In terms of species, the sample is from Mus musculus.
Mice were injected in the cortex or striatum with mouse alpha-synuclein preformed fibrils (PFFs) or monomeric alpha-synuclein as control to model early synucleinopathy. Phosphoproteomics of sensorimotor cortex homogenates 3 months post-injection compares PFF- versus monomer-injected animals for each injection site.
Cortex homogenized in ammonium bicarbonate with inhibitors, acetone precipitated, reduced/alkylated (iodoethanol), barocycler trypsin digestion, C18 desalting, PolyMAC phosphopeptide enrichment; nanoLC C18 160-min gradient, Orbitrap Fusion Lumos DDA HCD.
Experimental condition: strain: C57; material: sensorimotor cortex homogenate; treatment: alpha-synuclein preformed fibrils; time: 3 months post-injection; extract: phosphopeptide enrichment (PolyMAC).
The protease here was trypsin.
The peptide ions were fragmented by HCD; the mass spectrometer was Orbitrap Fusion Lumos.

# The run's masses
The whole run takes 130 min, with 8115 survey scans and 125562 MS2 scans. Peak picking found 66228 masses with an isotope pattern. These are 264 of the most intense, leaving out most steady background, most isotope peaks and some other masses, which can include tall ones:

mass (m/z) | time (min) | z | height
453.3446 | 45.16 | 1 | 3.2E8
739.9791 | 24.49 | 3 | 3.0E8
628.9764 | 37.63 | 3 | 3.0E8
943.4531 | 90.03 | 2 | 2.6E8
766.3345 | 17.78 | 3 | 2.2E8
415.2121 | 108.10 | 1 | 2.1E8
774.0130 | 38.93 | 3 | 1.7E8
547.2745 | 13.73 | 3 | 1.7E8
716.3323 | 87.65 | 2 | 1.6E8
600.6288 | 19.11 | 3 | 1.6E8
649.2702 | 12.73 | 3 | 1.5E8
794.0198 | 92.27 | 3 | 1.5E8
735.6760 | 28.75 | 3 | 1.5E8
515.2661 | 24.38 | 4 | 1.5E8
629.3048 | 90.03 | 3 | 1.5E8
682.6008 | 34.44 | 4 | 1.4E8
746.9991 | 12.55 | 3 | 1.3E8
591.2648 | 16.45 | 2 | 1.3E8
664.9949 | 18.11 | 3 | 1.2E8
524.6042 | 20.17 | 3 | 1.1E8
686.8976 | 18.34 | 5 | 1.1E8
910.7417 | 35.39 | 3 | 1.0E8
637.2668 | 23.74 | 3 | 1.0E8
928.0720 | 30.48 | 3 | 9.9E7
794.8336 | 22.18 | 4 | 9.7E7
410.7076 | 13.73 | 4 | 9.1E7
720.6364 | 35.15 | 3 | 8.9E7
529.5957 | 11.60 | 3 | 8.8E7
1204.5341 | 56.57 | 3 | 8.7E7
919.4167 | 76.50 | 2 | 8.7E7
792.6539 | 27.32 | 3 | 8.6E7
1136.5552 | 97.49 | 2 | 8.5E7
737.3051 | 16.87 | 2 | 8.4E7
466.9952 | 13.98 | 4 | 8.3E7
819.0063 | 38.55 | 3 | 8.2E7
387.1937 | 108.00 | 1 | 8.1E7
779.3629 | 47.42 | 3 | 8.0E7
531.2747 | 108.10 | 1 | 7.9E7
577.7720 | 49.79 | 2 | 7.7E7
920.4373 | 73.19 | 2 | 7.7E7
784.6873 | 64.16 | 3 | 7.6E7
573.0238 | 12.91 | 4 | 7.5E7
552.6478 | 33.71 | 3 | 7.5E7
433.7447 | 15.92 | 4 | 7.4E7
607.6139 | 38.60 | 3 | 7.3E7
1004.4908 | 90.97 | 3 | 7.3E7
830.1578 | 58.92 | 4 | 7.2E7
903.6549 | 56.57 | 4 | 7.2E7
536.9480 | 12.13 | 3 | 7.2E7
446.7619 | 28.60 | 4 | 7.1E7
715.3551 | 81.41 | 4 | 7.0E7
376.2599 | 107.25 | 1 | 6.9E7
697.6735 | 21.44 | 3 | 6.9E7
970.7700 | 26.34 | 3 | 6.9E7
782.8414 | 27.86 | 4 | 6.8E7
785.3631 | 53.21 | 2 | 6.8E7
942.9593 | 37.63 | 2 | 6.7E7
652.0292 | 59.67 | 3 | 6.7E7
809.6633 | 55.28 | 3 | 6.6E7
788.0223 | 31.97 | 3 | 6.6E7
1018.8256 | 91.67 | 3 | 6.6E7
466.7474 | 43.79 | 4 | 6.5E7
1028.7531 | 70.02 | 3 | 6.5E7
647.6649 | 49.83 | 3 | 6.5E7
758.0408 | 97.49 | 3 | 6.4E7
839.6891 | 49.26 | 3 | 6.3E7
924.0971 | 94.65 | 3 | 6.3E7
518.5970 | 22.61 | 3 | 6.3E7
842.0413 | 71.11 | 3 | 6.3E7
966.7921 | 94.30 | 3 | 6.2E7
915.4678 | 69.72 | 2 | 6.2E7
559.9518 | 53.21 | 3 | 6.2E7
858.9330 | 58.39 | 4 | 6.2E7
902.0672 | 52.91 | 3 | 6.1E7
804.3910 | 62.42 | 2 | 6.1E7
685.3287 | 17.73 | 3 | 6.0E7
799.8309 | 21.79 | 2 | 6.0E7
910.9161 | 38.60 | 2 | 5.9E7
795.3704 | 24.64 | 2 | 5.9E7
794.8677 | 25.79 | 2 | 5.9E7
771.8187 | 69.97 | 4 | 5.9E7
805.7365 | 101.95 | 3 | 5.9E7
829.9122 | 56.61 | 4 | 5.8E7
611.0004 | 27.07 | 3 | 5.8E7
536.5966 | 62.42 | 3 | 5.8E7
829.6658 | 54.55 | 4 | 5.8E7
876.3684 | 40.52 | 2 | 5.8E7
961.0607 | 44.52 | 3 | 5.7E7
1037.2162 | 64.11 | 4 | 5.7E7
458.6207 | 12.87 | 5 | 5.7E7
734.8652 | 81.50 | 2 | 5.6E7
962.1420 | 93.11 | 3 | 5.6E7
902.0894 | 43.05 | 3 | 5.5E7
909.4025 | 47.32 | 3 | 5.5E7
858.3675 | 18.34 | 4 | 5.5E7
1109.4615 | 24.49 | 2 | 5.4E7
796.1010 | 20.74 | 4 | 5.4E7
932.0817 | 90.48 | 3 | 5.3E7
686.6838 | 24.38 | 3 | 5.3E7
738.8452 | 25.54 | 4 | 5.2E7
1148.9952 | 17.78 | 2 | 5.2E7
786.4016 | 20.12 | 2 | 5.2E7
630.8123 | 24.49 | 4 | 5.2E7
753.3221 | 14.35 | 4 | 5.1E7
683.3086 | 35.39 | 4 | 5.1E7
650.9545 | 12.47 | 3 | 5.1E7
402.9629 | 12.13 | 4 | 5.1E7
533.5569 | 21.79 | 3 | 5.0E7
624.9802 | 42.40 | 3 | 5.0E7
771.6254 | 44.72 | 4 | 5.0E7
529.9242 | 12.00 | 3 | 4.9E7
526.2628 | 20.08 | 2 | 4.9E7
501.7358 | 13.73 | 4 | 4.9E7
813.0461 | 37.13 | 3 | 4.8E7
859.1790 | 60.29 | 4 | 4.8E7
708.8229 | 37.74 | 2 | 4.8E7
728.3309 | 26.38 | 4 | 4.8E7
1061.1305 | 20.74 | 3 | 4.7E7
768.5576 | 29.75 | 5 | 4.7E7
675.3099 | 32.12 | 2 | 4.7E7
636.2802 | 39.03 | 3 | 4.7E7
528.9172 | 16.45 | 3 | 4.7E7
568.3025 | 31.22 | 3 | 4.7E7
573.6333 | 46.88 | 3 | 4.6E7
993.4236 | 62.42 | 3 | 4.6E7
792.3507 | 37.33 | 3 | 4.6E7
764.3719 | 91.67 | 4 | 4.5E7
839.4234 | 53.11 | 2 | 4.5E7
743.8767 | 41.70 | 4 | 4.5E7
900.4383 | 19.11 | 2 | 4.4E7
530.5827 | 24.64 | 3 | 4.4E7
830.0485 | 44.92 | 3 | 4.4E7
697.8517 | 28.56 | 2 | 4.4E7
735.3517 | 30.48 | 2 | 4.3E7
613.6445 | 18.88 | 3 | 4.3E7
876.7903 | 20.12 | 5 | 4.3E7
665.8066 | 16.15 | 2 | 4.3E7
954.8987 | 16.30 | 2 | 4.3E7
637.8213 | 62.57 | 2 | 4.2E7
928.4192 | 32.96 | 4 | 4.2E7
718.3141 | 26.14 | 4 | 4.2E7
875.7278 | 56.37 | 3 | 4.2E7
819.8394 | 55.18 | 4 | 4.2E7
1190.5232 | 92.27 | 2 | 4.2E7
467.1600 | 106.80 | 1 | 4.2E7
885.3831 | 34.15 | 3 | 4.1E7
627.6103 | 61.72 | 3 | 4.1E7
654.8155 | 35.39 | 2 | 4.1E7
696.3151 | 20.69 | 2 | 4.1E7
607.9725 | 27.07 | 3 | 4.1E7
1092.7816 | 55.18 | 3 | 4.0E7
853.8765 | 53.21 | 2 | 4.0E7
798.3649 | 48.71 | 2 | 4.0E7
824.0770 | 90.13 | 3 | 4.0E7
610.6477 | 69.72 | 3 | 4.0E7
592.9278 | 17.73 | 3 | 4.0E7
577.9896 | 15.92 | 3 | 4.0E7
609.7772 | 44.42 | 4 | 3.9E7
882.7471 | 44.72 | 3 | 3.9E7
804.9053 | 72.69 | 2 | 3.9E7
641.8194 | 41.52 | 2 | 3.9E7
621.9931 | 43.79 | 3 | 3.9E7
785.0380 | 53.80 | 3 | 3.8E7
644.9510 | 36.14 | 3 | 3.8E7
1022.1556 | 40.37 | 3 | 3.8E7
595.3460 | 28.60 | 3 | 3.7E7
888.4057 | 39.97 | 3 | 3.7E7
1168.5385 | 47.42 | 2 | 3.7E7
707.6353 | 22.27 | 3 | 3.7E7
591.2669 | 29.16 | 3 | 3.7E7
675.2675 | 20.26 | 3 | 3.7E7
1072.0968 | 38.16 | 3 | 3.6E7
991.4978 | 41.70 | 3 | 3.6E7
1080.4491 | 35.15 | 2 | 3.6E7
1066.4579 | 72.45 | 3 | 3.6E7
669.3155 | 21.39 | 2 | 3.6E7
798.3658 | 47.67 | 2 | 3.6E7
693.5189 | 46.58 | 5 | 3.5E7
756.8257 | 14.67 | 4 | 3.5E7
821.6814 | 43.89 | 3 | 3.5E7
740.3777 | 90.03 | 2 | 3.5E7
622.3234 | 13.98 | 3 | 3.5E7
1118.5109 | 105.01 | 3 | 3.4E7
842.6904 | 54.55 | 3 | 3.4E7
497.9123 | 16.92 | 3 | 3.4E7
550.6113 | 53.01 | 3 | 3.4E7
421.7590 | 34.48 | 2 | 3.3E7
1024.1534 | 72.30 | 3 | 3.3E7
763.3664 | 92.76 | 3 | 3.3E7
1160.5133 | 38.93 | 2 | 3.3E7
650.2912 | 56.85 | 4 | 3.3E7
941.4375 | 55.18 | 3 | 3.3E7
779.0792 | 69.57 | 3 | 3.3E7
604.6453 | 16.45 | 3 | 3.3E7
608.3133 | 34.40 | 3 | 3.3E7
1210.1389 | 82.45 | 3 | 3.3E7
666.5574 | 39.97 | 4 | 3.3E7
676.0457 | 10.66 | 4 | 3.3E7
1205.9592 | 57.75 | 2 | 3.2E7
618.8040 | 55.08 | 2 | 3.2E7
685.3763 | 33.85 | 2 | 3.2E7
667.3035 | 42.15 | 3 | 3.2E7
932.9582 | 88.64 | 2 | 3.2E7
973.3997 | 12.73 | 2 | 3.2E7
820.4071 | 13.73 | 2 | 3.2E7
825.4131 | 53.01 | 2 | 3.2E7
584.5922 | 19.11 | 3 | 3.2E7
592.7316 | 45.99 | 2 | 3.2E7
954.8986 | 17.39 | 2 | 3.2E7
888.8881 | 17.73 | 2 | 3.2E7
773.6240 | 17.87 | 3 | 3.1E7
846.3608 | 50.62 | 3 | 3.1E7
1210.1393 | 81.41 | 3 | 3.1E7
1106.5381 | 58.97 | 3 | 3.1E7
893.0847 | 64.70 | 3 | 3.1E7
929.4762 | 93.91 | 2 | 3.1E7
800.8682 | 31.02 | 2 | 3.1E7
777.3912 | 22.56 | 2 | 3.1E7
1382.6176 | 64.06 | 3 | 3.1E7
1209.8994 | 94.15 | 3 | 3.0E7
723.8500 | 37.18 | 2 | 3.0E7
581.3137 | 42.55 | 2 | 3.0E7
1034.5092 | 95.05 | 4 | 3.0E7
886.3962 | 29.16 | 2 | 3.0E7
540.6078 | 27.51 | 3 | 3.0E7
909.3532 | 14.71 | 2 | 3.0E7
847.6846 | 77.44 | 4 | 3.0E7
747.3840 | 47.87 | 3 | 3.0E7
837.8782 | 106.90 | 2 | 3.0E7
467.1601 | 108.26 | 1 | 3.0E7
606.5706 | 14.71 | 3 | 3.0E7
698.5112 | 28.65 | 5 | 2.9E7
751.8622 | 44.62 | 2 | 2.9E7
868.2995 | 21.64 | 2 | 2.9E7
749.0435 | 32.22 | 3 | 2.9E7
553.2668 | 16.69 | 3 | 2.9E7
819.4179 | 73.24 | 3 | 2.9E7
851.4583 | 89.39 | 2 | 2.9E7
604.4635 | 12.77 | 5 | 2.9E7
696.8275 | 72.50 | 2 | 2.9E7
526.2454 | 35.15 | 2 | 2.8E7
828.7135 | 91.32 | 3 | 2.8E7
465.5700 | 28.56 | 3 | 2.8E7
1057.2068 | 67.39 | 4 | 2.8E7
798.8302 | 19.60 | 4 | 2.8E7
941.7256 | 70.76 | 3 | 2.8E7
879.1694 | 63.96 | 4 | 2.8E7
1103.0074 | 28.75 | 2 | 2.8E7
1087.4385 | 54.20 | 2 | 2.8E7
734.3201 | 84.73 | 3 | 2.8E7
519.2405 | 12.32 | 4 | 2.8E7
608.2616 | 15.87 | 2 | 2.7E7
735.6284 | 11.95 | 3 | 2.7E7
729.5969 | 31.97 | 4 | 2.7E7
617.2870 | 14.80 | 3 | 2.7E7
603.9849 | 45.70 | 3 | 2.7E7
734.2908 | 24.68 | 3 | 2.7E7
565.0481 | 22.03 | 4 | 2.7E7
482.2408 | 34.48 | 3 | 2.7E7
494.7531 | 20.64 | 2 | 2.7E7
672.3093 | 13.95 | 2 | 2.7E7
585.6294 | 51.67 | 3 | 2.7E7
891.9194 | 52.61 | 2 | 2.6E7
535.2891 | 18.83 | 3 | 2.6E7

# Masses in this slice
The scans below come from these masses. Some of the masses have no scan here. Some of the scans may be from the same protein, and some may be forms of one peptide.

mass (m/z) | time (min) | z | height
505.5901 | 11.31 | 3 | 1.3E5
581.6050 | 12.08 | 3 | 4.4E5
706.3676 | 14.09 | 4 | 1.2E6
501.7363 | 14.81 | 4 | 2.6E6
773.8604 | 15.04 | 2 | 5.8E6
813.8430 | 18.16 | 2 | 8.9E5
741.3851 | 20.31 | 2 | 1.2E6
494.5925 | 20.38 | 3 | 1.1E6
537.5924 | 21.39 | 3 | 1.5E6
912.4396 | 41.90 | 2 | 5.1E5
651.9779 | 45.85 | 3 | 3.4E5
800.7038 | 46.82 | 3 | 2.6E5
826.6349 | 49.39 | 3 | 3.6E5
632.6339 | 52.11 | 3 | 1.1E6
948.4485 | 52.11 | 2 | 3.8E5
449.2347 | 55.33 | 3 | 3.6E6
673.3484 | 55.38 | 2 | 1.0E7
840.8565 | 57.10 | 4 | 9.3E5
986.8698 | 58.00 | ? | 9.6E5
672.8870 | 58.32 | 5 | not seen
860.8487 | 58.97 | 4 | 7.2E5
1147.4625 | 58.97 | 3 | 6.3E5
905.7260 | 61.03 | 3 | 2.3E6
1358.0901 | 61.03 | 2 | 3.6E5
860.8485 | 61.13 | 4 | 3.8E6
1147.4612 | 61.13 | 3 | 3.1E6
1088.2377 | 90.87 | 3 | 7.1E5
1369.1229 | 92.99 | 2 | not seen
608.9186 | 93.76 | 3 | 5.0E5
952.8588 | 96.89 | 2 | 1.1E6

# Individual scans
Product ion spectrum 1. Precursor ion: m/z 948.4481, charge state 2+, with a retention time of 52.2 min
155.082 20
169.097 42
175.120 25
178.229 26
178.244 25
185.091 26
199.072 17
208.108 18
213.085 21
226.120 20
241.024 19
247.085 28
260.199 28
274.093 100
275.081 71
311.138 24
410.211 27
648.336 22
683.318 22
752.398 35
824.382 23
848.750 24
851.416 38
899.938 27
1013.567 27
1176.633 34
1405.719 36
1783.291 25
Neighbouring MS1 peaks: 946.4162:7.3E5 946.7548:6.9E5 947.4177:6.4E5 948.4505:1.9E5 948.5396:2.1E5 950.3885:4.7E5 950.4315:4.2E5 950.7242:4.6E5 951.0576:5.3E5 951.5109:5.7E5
Peptide call: NC[Carbamidomethyl]SETQYESKVFYLK [fairly high]
Source protein: 14-3-3 protein gamma (Ywhag, P61982)
Identified fragments:
260.199,y2
1013.567,y8
1176.633,y9
1405.719,y11
275.081,b2
247.085,a2

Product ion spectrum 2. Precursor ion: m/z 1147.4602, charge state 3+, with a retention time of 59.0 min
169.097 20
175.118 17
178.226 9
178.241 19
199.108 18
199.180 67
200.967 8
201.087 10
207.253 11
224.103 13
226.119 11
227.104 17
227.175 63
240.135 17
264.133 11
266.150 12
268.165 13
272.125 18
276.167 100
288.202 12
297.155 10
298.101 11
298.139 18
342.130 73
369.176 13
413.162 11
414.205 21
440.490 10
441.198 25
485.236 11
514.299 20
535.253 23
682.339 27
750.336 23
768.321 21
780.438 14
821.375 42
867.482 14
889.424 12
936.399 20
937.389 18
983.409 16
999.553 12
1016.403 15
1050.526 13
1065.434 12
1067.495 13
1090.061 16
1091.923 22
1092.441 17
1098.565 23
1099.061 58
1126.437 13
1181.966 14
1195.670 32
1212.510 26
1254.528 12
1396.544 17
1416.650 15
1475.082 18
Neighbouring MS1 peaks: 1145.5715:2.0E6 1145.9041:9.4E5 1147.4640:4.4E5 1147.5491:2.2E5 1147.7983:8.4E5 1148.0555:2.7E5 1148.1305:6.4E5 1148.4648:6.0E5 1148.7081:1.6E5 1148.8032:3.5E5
Peptide call: LLAPEDVKQS[Phospho]PDEFC[Carbamidomethyl]HS[Phospho]DFEDASQGSDTR [fairly high]
Source protein: BTB/POZ domain-containing protein KCTD16 (Kctd16, Q5DTY9)
Identified fragments:
175.118,y1
276.167,y2
750.336,y7
821.375,y8
936.399,y9
1065.434,y10
1212.510,y11
227.175,b2
1396.544,y13-H3PO4
199.180,a2
298.139,internal-APE
342.130,internal-PED
441.198,internal-PEDV

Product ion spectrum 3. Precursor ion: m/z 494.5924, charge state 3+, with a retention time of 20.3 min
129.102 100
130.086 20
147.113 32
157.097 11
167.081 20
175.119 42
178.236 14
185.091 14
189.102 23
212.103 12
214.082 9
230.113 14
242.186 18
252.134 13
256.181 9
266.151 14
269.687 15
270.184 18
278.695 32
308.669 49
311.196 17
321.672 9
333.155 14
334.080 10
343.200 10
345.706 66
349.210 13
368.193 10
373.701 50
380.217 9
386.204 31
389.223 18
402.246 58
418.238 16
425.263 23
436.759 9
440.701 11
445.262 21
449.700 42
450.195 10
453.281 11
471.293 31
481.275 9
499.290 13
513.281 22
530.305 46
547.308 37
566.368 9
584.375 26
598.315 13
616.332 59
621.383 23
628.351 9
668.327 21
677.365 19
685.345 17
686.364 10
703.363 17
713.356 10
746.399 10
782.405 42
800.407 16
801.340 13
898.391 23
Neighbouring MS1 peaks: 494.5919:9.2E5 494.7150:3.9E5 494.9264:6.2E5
Peptide call: IKQTLPSS[Phospho]PTTTK [high]
Source protein: RNA-binding protein Nova-1 (Nova1, Q9JKN6)
Identified fragments:
147.113,y1
349.210,y3
547.308,y5
801.340,y7
898.391,y8
449.700,y8++
242.186,b2
471.293,b4
584.375,b5
668.327,b12++
129.102,y1-H2O
130.086,y1-NH3
616.332,y6-H3PO4
308.669,y6-H3PO4++
703.363,y7-H3PO4
800.407,y8-H3PO4
453.281,b4-H2O
566.368,b5-H2O
343.200,internal-QTL

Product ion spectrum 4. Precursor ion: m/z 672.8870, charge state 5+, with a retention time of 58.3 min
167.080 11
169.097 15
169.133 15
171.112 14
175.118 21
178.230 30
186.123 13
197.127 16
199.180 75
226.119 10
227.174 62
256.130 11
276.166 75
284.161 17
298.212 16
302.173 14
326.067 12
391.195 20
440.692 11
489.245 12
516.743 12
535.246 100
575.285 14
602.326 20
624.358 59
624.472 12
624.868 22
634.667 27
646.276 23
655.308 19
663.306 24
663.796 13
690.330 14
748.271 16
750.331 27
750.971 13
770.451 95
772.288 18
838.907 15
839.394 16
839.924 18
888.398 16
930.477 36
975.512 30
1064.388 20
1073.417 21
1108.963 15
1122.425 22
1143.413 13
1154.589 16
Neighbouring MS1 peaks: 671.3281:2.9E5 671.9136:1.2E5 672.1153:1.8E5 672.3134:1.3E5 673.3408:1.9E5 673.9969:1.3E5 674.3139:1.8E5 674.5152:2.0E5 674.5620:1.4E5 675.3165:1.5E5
Relative to scan 2, the neutral mass is about 79.96 Da lighter. Shared peaks include scan 2's b2, y1, y2 and y7.
Peptide call: LLAPEDVKQS[Phospho]PDEFC[Carbamidomethyl]HSDFEDASQGSDTR [medium] or LLAPEDVKQSPDEFC[Carbamidomethyl]HS[Phospho]DFEDASQGSDTR [very low]
Source protein: BTB/POZ domain-containing protein KCTD16 (Kctd16, Q5DTY9)
Identified fragments (best match):
175.118,y1
276.166,y2
391.195,y3
535.246,y5
663.306,y6
750.331,y7
227.174,b2
298.212,b3
646.276,y6-NH3
199.180,a2

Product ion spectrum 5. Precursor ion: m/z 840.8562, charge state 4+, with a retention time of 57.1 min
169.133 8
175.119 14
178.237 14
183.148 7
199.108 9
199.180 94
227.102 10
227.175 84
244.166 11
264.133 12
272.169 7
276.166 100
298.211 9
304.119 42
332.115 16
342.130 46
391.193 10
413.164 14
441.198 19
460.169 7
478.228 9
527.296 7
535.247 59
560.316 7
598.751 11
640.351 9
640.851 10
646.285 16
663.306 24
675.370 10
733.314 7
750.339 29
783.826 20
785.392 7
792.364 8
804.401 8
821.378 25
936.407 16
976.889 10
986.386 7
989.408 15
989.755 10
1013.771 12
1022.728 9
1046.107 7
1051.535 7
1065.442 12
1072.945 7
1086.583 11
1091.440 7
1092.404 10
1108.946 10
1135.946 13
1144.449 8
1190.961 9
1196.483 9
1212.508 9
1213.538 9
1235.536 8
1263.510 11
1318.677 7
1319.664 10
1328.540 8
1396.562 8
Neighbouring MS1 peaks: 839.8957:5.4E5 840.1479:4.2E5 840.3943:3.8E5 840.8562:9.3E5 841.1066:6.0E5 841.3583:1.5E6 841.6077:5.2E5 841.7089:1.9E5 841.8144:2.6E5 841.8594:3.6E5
Relative to scan 2, this peptide measures about 79.96 Da lighter. The peaks in common include scan 2's b2, y1, y2, y7, y8, y9, y10 and y11.
Peptide call: LLAPEDVKQSPDEFC[Carbamidomethyl]HS[Phospho]DFEDASQGSDTR [low] or LLAPEDVKQS[Phospho]PDEFC[Carbamidomethyl]HSDFEDASQGSDTR [low]
Source protein: BTB/POZ domain-containing protein KCTD16 (Kctd16, Q5DTY9)
Identified fragments (best match):
175.119,y1
276.166,y2
391.193,y3
478.228,y4
535.247,y5
663.306,y6
750.339,y7
821.378,y8
936.407,y9
1065.442,y10
1212.508,y11
227.175,b2
298.211,b3
785.392,b14++
646.285,y6-NH3
733.314,y7-NH3
1396.562,y13-H3PO4
199.180,a2
199.108,internal-PE-CO
227.102,internal-PE
342.130,internal-PED
413.164,internal-APED
441.198,internal-PEDV

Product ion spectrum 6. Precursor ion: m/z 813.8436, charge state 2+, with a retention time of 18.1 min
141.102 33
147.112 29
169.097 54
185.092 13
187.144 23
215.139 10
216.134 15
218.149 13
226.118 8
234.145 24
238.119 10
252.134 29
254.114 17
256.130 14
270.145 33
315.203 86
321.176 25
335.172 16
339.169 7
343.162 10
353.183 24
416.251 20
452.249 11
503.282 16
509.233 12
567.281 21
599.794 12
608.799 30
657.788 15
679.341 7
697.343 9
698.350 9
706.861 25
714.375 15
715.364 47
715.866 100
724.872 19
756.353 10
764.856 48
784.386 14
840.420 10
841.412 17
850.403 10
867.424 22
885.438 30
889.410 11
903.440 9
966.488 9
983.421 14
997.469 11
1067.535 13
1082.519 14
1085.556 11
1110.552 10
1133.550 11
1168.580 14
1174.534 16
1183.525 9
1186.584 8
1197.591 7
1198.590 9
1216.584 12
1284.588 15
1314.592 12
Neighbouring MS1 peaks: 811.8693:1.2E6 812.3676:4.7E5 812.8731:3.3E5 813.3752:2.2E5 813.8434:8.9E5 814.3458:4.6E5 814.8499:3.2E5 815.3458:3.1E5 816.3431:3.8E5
Peptide call: TLT[Phospho]S[Phospho]GSRESNISSK [very low] or TLT[Phospho]SGSRES[Phospho]NISSK [very low] or TLT[Phospho]SGS[Phospho]RESNISSK [very low] or TLT[Phospho]SGSRESNIS[Phospho]SK [very low]
Source protein: BTB/POZ domain-containing protein KCTD16 (Kctd16, Q5DTY9)
Identified fragments (best match):
147.112,y1
234.145,y2
321.176,y3
215.139,b2
216.134,y2-H2O
416.251,y4-H2O
903.440,y8-NH3
1133.550,y11-H3PO4
567.281,y11-H3PO4++
1314.592,y12-H3PO4
657.788,y12-H3PO4++
187.144,a2
764.856,precursor-H3PO4++

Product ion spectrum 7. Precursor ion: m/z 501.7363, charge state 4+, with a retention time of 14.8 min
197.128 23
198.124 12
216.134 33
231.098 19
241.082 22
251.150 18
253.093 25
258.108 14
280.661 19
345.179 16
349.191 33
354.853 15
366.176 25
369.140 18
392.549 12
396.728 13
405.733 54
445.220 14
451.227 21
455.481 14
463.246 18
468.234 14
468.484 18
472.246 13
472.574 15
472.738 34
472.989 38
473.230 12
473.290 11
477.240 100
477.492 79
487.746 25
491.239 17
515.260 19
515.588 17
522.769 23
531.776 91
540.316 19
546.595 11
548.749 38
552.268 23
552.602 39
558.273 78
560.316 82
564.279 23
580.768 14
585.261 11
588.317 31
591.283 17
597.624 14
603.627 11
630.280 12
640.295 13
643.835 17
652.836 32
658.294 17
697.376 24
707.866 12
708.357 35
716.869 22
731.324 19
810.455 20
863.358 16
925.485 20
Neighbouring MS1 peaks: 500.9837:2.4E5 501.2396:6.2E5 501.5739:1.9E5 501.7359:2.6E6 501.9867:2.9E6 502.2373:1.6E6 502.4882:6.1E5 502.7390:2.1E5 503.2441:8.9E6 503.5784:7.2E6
Peptide call: SKEEQELHDIHSTRS[Phospho]K [medium] or SKEEQELHDIHST[Phospho]RSK [very low] or SKEEQELHDIHS[Phospho]TRSK [very low]
Source protein: Neuronal membrane glycoprotein M6-a (Gpm6a, P35802)
Identified fragments (best match):
658.294,y5
580.768,y9++
216.134,b2
345.179,b3
731.324,b6
491.239,b8++
548.749,b9++
564.279,b14+++
473.290,y4-H3PO4
560.316,y5-H3PO4
280.661,y5-H3PO4++
697.376,y6-H3PO4
349.191,y6-H3PO4++
810.455,y7-H3PO4
405.733,y7-H3PO4++
925.485,y8-H3PO4
463.246,y8-H3PO4++
531.776,y9-H3PO4++
588.317,y10-H3PO4++
652.836,y11-H3PO4++
716.869,y12-H3PO4++
198.124,b2-H2O
585.261,b5-NH3
477.240,precursor-H3PO4++++
251.150,internal-LH
253.093,internal-HD
258.108,internal-EQ
366.176,internal-LHD
477.492,precursor-H3PO4++++ M+1

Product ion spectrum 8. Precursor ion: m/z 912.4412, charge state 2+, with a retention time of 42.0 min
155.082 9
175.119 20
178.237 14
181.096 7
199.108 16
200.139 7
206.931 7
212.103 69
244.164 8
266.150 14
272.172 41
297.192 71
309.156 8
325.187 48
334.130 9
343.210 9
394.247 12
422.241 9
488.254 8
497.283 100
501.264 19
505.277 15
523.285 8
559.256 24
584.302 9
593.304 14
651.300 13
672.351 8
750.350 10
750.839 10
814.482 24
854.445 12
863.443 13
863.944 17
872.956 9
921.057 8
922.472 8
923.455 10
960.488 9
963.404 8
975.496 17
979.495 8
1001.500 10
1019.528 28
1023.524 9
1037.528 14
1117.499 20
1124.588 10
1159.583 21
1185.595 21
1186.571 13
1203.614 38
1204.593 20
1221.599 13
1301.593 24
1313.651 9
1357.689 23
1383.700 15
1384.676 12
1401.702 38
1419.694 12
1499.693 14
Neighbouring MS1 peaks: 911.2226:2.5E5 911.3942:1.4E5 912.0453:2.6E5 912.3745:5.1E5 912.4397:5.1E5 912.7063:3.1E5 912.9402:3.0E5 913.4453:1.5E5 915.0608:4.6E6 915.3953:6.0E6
Peptide call: PGGLPTPSPGPTTS[Phospho]PGPAR [medium] or PGGLPTPSPGPT[Phospho]TSPGPAR [very low] or PGGLPTPSPGPTT[Phospho]SPGPAR [very low]
Source protein: Tetratricopeptide repeat protein 9B (Ttc9b, Q9D6E4)
Identified fragments (best match):
175.119,y1
343.210,y3
497.283,y5
1117.499,y11
559.256,y11++
1301.593,y13
651.300,y13++
1499.693,y15
750.350,y15++
155.082,b2
212.103,b3
325.187,b4
422.241,b5
523.285,b6
922.472,y10-H3PO4
1019.528,y11-H3PO4
1203.614,y13-H3PO4
1401.702,y15-H3PO4
505.277,b6-H2O
1383.700,b16-H3PO4
297.192,a4
394.247,a5
863.443,precursor-H3PO4++
181.096,internal-PT-H2O
199.108,internal-PT
863.944,precursor-H3PO4++ M+1

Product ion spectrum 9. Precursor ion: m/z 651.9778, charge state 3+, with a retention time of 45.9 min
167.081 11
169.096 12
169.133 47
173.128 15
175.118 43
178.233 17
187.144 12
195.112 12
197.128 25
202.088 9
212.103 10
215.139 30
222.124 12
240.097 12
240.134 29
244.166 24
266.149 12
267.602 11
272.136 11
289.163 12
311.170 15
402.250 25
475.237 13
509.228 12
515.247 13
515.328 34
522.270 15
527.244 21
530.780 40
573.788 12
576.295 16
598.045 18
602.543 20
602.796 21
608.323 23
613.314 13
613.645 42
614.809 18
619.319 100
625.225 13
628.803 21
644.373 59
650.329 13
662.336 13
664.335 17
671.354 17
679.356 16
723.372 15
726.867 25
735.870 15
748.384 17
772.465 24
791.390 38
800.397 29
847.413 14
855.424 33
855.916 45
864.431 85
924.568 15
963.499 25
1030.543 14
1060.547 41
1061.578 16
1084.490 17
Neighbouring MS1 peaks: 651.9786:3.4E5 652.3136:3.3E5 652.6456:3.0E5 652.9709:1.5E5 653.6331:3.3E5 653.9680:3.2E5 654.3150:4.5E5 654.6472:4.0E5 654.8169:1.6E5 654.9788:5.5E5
Peptide call: KQEELT[Phospho]DEEKEIINR [high]
Source protein: Rabphilin-3A (Rph3a, P47708)
Identified fragments:
175.118,y1
289.163,y2
402.250,y3
515.328,y4
644.373,y5
772.465,y6
1030.543,y8
515.247,b4
272.136,y2-NH3
614.809,y10-H3PO4++
671.354,y11-H3PO4++
735.870,y12-H3PO4++
800.397,y13-H3PO4++
864.431,y14-H3PO4++
240.134,b2-NH3
1084.490,b9-H3PO4
619.319,precursor-H3PO4+++

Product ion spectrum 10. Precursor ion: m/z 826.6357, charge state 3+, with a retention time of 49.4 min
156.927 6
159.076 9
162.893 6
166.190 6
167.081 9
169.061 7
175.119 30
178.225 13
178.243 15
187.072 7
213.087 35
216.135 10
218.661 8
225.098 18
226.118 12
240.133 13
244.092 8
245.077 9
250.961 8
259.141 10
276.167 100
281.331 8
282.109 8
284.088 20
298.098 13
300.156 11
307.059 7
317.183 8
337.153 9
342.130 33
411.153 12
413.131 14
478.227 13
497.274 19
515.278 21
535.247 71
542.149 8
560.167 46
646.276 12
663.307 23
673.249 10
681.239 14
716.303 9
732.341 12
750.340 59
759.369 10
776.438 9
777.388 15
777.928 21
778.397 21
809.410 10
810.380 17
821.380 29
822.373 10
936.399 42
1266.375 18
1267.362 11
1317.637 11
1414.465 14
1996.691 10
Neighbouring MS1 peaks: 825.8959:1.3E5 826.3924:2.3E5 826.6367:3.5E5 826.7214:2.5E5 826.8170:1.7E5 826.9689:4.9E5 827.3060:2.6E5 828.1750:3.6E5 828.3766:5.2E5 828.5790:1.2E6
Against scan 2, the neutral mass is about 962.47 Da lighter. The peaks in common include scan 2's y1, y2, y7, y8 and y9.
Peptide call: [Gln->pyro-Glu]-QSPDEFC[Carbamidomethyl]HS[Phospho]DFEDASQGSDTR [medium] or [Gln->pyro-Glu]-QS[Phospho]PDEFC[Carbamidomethyl]HSDFEDASQGSDTR [very low]
Source protein: BTB/POZ domain-containing protein KCTD16 (Kctd16, Q5DTY9)
Identified fragments (best match):
175.119,y1
276.167,y2
478.227,y4
535.247,y5
663.307,y6
750.340,y7
821.380,y8
936.399,y9
411.153,b4
1266.375,b10
259.141,y2-NH3
646.276,y6-NH3
159.076,internal-AS
187.072,internal-DA
213.087,internal-PD
245.077,internal-DE
298.098,internal-C[Carbamidomethyl]H
342.130,internal-PDE

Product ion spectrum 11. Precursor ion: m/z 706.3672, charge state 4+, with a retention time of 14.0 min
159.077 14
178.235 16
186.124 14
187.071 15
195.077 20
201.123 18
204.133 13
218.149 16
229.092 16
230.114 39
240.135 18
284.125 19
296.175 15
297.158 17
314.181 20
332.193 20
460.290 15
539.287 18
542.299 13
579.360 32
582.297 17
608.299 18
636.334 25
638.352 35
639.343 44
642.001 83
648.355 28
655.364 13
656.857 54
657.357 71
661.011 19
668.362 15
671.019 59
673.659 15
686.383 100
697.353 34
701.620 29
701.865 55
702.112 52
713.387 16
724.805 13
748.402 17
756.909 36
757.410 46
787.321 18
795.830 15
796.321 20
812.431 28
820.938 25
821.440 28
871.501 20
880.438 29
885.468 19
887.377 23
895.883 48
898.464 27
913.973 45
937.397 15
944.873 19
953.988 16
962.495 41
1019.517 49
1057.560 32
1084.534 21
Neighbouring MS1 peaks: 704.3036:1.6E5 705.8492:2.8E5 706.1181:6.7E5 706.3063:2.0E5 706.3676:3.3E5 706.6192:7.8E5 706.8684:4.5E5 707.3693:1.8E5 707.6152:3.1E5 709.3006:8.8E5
Peptide call: GKQLSWNAAQDPGHLPPDVRETLHR [fairly high]
Source protein: G-protein-signaling modulator 1 (Gpsm1, Q6IR34)
Identified fragments:
655.364,y5
812.431,y14++
186.124,b2
314.181,b3
885.468,b8
1084.534,b10
296.175,b3-H2O
297.158,b3-NH3
701.865,precursor-H2O++++
702.112,precursor-NH3++++

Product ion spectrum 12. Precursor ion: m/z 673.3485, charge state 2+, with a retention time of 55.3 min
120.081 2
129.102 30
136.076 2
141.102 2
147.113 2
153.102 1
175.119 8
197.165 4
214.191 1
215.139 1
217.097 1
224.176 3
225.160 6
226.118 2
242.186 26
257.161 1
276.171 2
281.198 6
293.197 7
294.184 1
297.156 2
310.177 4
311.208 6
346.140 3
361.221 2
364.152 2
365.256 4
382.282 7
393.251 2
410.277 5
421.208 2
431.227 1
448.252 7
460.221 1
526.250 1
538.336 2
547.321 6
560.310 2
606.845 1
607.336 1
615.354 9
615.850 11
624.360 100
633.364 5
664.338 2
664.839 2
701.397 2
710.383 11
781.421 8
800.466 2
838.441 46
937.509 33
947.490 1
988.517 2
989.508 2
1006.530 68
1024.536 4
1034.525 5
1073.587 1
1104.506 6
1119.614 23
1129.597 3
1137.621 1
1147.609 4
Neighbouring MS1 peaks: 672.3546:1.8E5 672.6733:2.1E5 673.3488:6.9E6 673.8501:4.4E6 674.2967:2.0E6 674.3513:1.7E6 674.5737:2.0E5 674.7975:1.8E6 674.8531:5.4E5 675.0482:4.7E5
Peptide call: KLS[Phospho]VGAYVSSVR [high]
Source protein: SEC23-interacting protein (Sec23ip, G3X928)
Identified fragments:
175.119,y1
361.221,y3
448.252,y4
547.321,y5
710.383,y6
781.421,y7
838.441,y8
937.509,y9
1104.506,y10
242.186,b2
257.161,y2-NH3
431.227,y4-NH3
1006.530,y10-H3PO4
1119.614,y11-H3PO4
560.310,y11-H3PO4++
224.176,b2-H2O
225.160,b2-NH3
311.208,b3-H3PO4
410.277,b4-H3PO4
538.336,b6-H3PO4
701.397,b7-H3PO4
800.466,b8-H3PO4
214.191,a2
624.360,precursor-H3PO4++
664.338,precursor-H2O++
664.839,precursor-NH3++
421.208,internal-AYVS
136.076,imm Y

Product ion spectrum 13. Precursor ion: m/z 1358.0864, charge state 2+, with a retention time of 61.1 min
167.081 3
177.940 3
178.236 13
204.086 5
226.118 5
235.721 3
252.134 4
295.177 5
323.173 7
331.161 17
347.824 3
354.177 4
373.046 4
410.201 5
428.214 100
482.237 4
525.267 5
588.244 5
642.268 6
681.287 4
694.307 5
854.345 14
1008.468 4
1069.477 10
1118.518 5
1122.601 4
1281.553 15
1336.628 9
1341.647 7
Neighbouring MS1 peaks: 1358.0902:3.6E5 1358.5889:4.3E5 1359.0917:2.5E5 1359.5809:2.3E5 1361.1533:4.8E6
Peptide call: VDLAGS[Phospho]PEQEASGLPDPQQQC[Carbamidomethyl]PPGAS [fairly high] or VDLAGSPEQEAS[Phospho]GLPDPQQQC[Carbamidomethyl]PPGAS [very low]
Source protein: G-protein-signaling modulator 1 (Gpsm1, Q6IR34)
Identified fragments (best match):
331.161,y4
428.214,y5
588.244,y6
1069.477,y10
1281.553,y12
410.201,y5-H2O
525.267,b6-H3PO4
1008.468,b10-H3PO4
1336.628,b14-H3PO4
226.118,internal-PQ
252.134,internal-PPG
323.173,internal-PPGA
354.177,internal-PQQ
482.237,internal-PQQQ
642.268,internal-PQQQC[Carbamidomethyl]

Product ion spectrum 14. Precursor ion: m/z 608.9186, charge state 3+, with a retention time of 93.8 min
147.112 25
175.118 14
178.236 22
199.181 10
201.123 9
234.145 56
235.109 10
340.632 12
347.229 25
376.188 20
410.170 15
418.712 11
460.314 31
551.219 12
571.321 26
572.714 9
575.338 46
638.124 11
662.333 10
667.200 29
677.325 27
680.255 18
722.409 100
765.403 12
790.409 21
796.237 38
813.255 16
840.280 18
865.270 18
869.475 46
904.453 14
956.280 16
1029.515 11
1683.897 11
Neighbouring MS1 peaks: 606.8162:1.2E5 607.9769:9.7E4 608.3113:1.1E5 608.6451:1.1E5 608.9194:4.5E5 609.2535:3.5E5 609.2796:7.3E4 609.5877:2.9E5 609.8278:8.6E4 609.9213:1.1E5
Peptide call: APS[Phospho]SDEEC[Carbamidomethyl]FFDLLSK [low] or APSS[Phospho]DEEC[Carbamidomethyl]FFDLLSK [low]
Source protein: G-protein-signaling modulator 1 (Gpsm1, Q6IR34)
Identified fragments (best match):
147.112,y1
234.145,y2
347.229,y3
460.314,y4
575.338,y5
722.409,y6
869.475,y7
1029.515,y8
667.200,b6
796.237,b7
956.280,b8
201.123,internal-LS
376.188,internal-FDL
410.170,internal-FFD

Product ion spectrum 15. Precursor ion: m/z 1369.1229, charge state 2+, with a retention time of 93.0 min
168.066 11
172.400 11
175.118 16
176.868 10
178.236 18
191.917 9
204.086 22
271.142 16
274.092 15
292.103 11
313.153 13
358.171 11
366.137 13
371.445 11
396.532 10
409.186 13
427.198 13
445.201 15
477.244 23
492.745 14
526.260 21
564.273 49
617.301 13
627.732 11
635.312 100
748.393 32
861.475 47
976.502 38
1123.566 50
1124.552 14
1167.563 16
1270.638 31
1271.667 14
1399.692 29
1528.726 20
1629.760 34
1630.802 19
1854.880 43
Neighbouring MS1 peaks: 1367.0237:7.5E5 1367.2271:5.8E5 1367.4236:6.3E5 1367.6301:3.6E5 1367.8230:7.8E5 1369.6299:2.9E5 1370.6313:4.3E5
Peptide call: AAQSSVTAS[Phospho]PQTEEFFDLIASSQSR [medium] or AAQSSVT[Phospho]ASPQTEEFFDLIASSQSR [very low]
Source protein: G-protein-signaling modulator 1 (Gpsm1, Q6IR34)
Identified fragments (best match):
175.118,y1
477.244,y4
564.273,y5
635.312,y6
748.393,y7
861.475,y8
976.502,y9
1123.566,y10
1270.638,y11
1399.692,y12
1528.726,y13
1629.760,y14
1854.880,y16
271.142,b3
358.171,b4
445.201,b5
617.301,y6-H2O
427.198,b5-H2O
526.260,b6-H2O

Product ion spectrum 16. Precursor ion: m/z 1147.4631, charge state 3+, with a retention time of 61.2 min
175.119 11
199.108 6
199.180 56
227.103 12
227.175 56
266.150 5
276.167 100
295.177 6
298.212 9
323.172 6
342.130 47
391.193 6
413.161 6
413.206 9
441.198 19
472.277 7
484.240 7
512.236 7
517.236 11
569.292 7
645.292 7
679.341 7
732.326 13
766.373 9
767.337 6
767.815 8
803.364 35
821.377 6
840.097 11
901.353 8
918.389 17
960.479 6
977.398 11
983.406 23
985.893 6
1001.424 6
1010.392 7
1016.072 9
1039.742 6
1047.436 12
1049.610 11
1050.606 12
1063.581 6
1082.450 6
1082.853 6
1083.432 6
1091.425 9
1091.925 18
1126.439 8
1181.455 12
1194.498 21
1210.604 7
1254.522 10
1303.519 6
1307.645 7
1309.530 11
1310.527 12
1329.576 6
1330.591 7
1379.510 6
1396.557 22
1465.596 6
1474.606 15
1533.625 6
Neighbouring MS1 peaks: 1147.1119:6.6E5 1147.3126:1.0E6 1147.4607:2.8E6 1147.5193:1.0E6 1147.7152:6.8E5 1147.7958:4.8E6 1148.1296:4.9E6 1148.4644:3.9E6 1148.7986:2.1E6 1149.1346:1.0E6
Same precursor as scan 2, but 2 min later. A modification may sit on another residue here, which would move the fragments between the two sites. Recurring here: that scan's b2, y1 and y2.
Peptide call: LLAPEDVKQS[Phospho]PDEFC[Carbamidomethyl]HSDFEDASQGS[Phospho]DTR [fairly high]
Source protein: BTB/POZ domain-containing protein KCTD16 (Kctd16, Q5DTY9)
Identified fragments:
175.119,y1
276.167,y2
391.193,y3
227.175,b2
298.212,b3
517.236,y5-H3PO4
645.292,y6-H3PO4
732.326,y7-H3PO4
803.364,y8-H3PO4
918.389,y9-H3PO4
1047.436,y10-H3PO4
1194.498,y11-H3PO4
1309.530,y12-H3PO4
1396.557,y13-H3PO4
1533.625,y14-H3PO4
1091.425,y19-H3PO4++
1063.581,b10-H3PO4
199.180,a2
199.108,internal-PE-CO
227.103,internal-PE
342.130,internal-PED
441.198,internal-PEDV
569.292,internal-PEDVK
1091.925,y19-H3PO4++ M+1
1310.527,y12-H3PO4 M+1

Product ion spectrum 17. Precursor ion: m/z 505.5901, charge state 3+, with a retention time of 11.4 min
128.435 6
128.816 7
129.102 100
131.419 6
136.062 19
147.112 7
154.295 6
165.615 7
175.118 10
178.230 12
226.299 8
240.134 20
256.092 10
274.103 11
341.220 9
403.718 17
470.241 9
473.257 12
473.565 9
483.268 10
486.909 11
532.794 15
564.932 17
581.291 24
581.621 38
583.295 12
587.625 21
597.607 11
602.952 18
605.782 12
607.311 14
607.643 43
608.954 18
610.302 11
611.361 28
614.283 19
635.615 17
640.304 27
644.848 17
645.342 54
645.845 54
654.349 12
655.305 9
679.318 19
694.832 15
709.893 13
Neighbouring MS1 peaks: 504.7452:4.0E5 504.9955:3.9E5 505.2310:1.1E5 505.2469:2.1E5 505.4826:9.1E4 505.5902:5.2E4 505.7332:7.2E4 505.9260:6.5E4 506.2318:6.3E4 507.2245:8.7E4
Peptide call: unassigned

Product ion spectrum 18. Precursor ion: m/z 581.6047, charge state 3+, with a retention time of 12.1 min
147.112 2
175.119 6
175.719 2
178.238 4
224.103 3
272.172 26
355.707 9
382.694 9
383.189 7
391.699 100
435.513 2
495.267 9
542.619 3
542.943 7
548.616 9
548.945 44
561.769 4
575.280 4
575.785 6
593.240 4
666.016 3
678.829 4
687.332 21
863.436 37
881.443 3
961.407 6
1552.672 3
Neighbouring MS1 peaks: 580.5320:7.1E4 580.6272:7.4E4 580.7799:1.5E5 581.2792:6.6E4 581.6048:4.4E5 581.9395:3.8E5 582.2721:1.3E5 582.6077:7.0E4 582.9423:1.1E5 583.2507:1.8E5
Peptide call: QRPREDPAAEPGS[Phospho]PR [fairly high]
Source protein: ubiquitinyl hydrolase 1 (Usp35, M0QWN7)
Identified fragments:
175.119,y1
272.172,y2
593.240,y5
961.407,y9
391.699,b6++
575.785,b10++
495.267,y5-H3PO4
863.436,y9-H3PO4
382.694,b6-H2O++
383.189,b6-NH3++
687.332,b13-H3PO4++
548.945,precursor-H3PO4+++

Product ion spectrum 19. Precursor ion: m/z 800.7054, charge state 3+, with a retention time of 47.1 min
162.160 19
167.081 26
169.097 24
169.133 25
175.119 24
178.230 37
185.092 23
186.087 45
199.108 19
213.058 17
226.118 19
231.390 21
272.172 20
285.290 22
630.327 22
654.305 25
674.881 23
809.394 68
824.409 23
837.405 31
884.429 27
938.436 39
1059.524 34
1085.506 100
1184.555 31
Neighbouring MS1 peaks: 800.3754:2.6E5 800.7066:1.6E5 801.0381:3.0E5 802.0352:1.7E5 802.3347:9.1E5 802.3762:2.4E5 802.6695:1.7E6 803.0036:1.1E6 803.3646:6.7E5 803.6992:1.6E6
Peptide call: GQTTGKGPPQS[Phospho]PVFEGVYNNSR [fairly high]
Source protein: Ataxin-2-like protein (Atxn2l, Q7TQH0)
Identified fragments:
175.119,y1
809.394,y7
938.436,y8
1085.506,y9
1184.555,y10
186.087,b2
630.327,b7
226.118,internal-PQ

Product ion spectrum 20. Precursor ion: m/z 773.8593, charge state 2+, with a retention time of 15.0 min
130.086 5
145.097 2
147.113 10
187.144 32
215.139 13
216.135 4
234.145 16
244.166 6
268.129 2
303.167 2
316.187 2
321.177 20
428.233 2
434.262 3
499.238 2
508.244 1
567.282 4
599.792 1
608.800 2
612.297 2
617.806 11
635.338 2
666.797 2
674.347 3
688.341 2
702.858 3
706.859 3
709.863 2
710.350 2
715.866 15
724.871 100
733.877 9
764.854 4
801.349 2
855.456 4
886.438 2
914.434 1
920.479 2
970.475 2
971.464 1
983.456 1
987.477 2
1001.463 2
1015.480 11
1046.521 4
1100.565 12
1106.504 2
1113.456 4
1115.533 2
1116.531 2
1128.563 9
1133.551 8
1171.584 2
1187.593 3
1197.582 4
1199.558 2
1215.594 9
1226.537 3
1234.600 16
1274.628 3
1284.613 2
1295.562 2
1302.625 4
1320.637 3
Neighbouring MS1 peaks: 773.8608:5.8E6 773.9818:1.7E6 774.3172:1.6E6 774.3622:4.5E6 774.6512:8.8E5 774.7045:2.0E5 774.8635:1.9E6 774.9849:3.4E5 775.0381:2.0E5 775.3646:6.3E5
Peptide call: TLTS[Phospho]GSRESNISSK [low] or TLTSGS[Phospho]RESNISSK [low]
Source protein: BTB/POZ domain-containing protein KCTD16 (Kctd16, Q5DTY9)
Identified fragments (best match):
147.113,y1
234.145,y2
321.177,y3
434.262,y4
635.338,y6
920.479,y8
666.797,y12++
215.139,b2
316.187,b3
1113.456,b10
1226.537,b11
130.086,y1-NH3
216.135,y2-H2O
303.167,y3-H2O
1046.521,y10-H2O
1133.551,y11-H3PO4
567.282,y11-H3PO4++
1234.600,y12-H3PO4
617.806,y12-H3PO4++
674.347,y13-H3PO4++
1015.480,b10-H3PO4
508.244,b10-H3PO4++
1128.563,b11-H3PO4
1215.594,b12-H3PO4
1295.562,b12-H2O
1302.625,b13-H3PO4
187.144,a2
724.871,precursor-H3PO4++
764.854,precursor-H2O++

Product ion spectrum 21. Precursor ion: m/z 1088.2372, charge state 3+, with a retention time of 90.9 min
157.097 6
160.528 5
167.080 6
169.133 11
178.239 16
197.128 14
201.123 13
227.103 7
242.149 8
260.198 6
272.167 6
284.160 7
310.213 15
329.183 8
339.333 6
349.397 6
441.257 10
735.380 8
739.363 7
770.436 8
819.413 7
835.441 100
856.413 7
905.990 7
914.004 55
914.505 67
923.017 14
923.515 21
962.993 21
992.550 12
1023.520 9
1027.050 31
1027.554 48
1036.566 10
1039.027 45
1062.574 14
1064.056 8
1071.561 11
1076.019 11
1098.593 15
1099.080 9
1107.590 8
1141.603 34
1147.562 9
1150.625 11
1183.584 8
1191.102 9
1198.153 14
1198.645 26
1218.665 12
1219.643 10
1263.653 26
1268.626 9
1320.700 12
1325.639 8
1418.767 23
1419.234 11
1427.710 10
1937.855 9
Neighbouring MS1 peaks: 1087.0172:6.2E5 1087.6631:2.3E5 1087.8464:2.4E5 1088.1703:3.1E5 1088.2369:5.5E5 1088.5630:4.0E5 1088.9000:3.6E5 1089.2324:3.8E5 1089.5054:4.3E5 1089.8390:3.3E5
Peptide call: GALSPVLMLSAAPEPPPRPPPALS[Phospho]PPGPGSAPR via the M+1 peak [low]
Source protein: Tetratricopeptide repeat protein 9B (Ttc9b, Q9D6E4), if the peptide is right
Identified fragments:
835.441,y9
739.363,y15++
962.993,y19++
242.149,b3
329.183,b4
914.004,y19-H3PO4++
1027.050,y21-H3PO4++
1062.574,y22-H3PO4++
1141.603,y24-H3PO4++
1198.153,y25-H3PO4++
284.160,internal-SPV
310.213,internal-PVL
914.505,y19-H3PO4++ M+1
1027.554,y21-H3PO4++ M+1
1198.645,y25-H3PO4++ M+1

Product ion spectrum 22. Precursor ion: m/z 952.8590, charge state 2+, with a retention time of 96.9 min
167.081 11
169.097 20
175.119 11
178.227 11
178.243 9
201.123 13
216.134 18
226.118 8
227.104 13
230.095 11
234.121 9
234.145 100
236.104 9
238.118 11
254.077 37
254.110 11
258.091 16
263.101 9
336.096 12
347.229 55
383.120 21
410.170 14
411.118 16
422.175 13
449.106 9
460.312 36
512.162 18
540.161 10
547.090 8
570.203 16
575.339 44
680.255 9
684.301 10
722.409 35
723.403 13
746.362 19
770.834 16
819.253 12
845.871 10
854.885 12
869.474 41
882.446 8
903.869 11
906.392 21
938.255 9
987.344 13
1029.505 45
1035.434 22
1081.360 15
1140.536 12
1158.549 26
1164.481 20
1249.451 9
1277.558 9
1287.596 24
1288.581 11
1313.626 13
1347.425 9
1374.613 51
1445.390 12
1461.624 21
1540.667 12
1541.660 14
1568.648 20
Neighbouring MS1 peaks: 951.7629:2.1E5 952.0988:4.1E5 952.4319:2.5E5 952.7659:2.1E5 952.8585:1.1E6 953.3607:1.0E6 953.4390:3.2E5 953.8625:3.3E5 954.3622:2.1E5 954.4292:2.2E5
Peptide call: APS[Phospho]S[Phospho]DEEC[Carbamidomethyl]FFDLLSK [high]
Source protein: G-protein-signaling modulator 1 (Gpsm1, Q6IR34)
Identified fragments:
234.145,y2
347.229,y3
460.312,y4
575.339,y5
722.409,y6
869.474,y7
1029.505,y8
1158.549,y9
1287.596,y10
169.097,b2
336.096,b3
1445.390,b11
216.134,y2-H2O
1140.536,y9-H2O
238.118,b3-H3PO4
938.255,b8-H3PO4
1347.425,b11-H3PO4
903.869,precursor-H3PO4++
201.123,internal-LS
263.101,internal-FD
410.170,internal-FFD
570.203,internal-C[Carbamidomethyl]FFD

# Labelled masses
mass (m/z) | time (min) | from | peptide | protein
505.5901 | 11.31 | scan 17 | unknown | -
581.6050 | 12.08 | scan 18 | QRPREDPAAEPGS[Phospho]PR | Usp35
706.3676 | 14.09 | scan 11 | GKQLSWNAAQDPGHLPPDVRETLHR | Gpsm1
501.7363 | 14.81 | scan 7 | SKEEQELHDIHSTRS[Phospho]K (site uncertain) | Gpm6a
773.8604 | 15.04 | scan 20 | TLTS[Phospho]GSRESNISSK (site uncertain) | Kctd16
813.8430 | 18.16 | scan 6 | TLT[Phospho]S[Phospho]GSRESNISSK (site uncertain) | Kctd16
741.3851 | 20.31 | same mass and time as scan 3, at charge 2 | IKQTLPSS[Phospho]PTTTK | Nova1
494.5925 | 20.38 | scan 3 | IKQTLPSS[Phospho]PTTTK | Nova1
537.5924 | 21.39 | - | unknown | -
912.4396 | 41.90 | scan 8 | PGGLPTPSPGPTTS[Phospho]PGPAR (site uncertain) | Ttc9b
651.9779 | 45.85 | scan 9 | KQEELT[Phospho]DEEKEIINR | Rph3a
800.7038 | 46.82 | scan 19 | GQTTGKGPPQS[Phospho]PVFEGVYNNSR | Atxn2l
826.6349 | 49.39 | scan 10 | [Gln->pyro-Glu]-QSPDEFC[Carbamidomethyl]HS[Phospho]DFEDASQGSDTR (site uncertain) | Kctd16
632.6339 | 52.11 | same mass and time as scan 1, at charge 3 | NC[Carbamidomethyl]SETQYESKVFYLK | Ywhag
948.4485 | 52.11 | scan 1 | NC[Carbamidomethyl]SETQYESKVFYLK | Ywhag
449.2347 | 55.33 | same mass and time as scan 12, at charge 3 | KLS[Phospho]VGAYVSSVR | Sec23ip
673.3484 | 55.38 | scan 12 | KLS[Phospho]VGAYVSSVR | Sec23ip
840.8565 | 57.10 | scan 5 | LLAPEDVKQSPDEFC[Carbamidomethyl]HS[Phospho]DFEDASQGSDTR (site uncertain) | Kctd16
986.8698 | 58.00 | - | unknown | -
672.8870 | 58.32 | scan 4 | LLAPEDVKQS[Phospho]PDEFC[Carbamidomethyl]HSDFEDASQGSDTR (site uncertain) | Kctd16
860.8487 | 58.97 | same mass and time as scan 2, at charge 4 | LLAPEDVKQS[Phospho]PDEFC[Carbamidomethyl]HS[Phospho]DFEDASQGSDTR | Kctd16
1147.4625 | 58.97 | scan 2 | LLAPEDVKQS[Phospho]PDEFC[Carbamidomethyl]HS[Phospho]DFEDASQGSDTR | Kctd16
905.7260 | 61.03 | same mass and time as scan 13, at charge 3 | VDLAGS[Phospho]PEQEASGLPDPQQQC[Carbamidomethyl]PPGAS (site uncertain) | Gpsm1
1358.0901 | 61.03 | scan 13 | VDLAGS[Phospho]PEQEASGLPDPQQQC[Carbamidomethyl]PPGAS (site uncertain) | Gpsm1
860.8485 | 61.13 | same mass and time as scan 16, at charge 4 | LLAPEDVKQS[Phospho]PDEFC[Carbamidomethyl]HSDFEDASQGS[Phospho]DTR | Kctd16
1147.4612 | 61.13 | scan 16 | LLAPEDVKQS[Phospho]PDEFC[Carbamidomethyl]HSDFEDASQGS[Phospho]DTR | Kctd16
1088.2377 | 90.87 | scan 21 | GALSPVLMLSAAPEPPPRPPPALS[Phospho]PPGPGSAPR via the M+1 peak (only a guess) | Ttc9b, if the peptide is right
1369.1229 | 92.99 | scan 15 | AAQSSVTAS[Phospho]PQTEEFFDLIASSQSR (site uncertain) | Gpsm1
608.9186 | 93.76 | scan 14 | APS[Phospho]SDEEC[Carbamidomethyl]FFDLLSK (site uncertain) | Gpsm1
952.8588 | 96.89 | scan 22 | APS[Phospho]S[Phospho]DEEC[Carbamidomethyl]FFDLLSK | Gpsm1

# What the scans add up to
- Scans 2, 4, 5, 6, 10, 16 and 20: 3 peptides of BTB/POZ domain-containing protein KCTD16 (Kctd16, Q5DTY9). These scans cover residues 121-149 and 367-380 of its 427 residues.
- Scans 11, 13, 14, 15 and 22: 4 peptides of G-protein-signaling modulator 1 (Gpsm1, Q6IR34). These scans cover residues 160-184, 488-502, 535-559 and 648-673 of its 673 residues.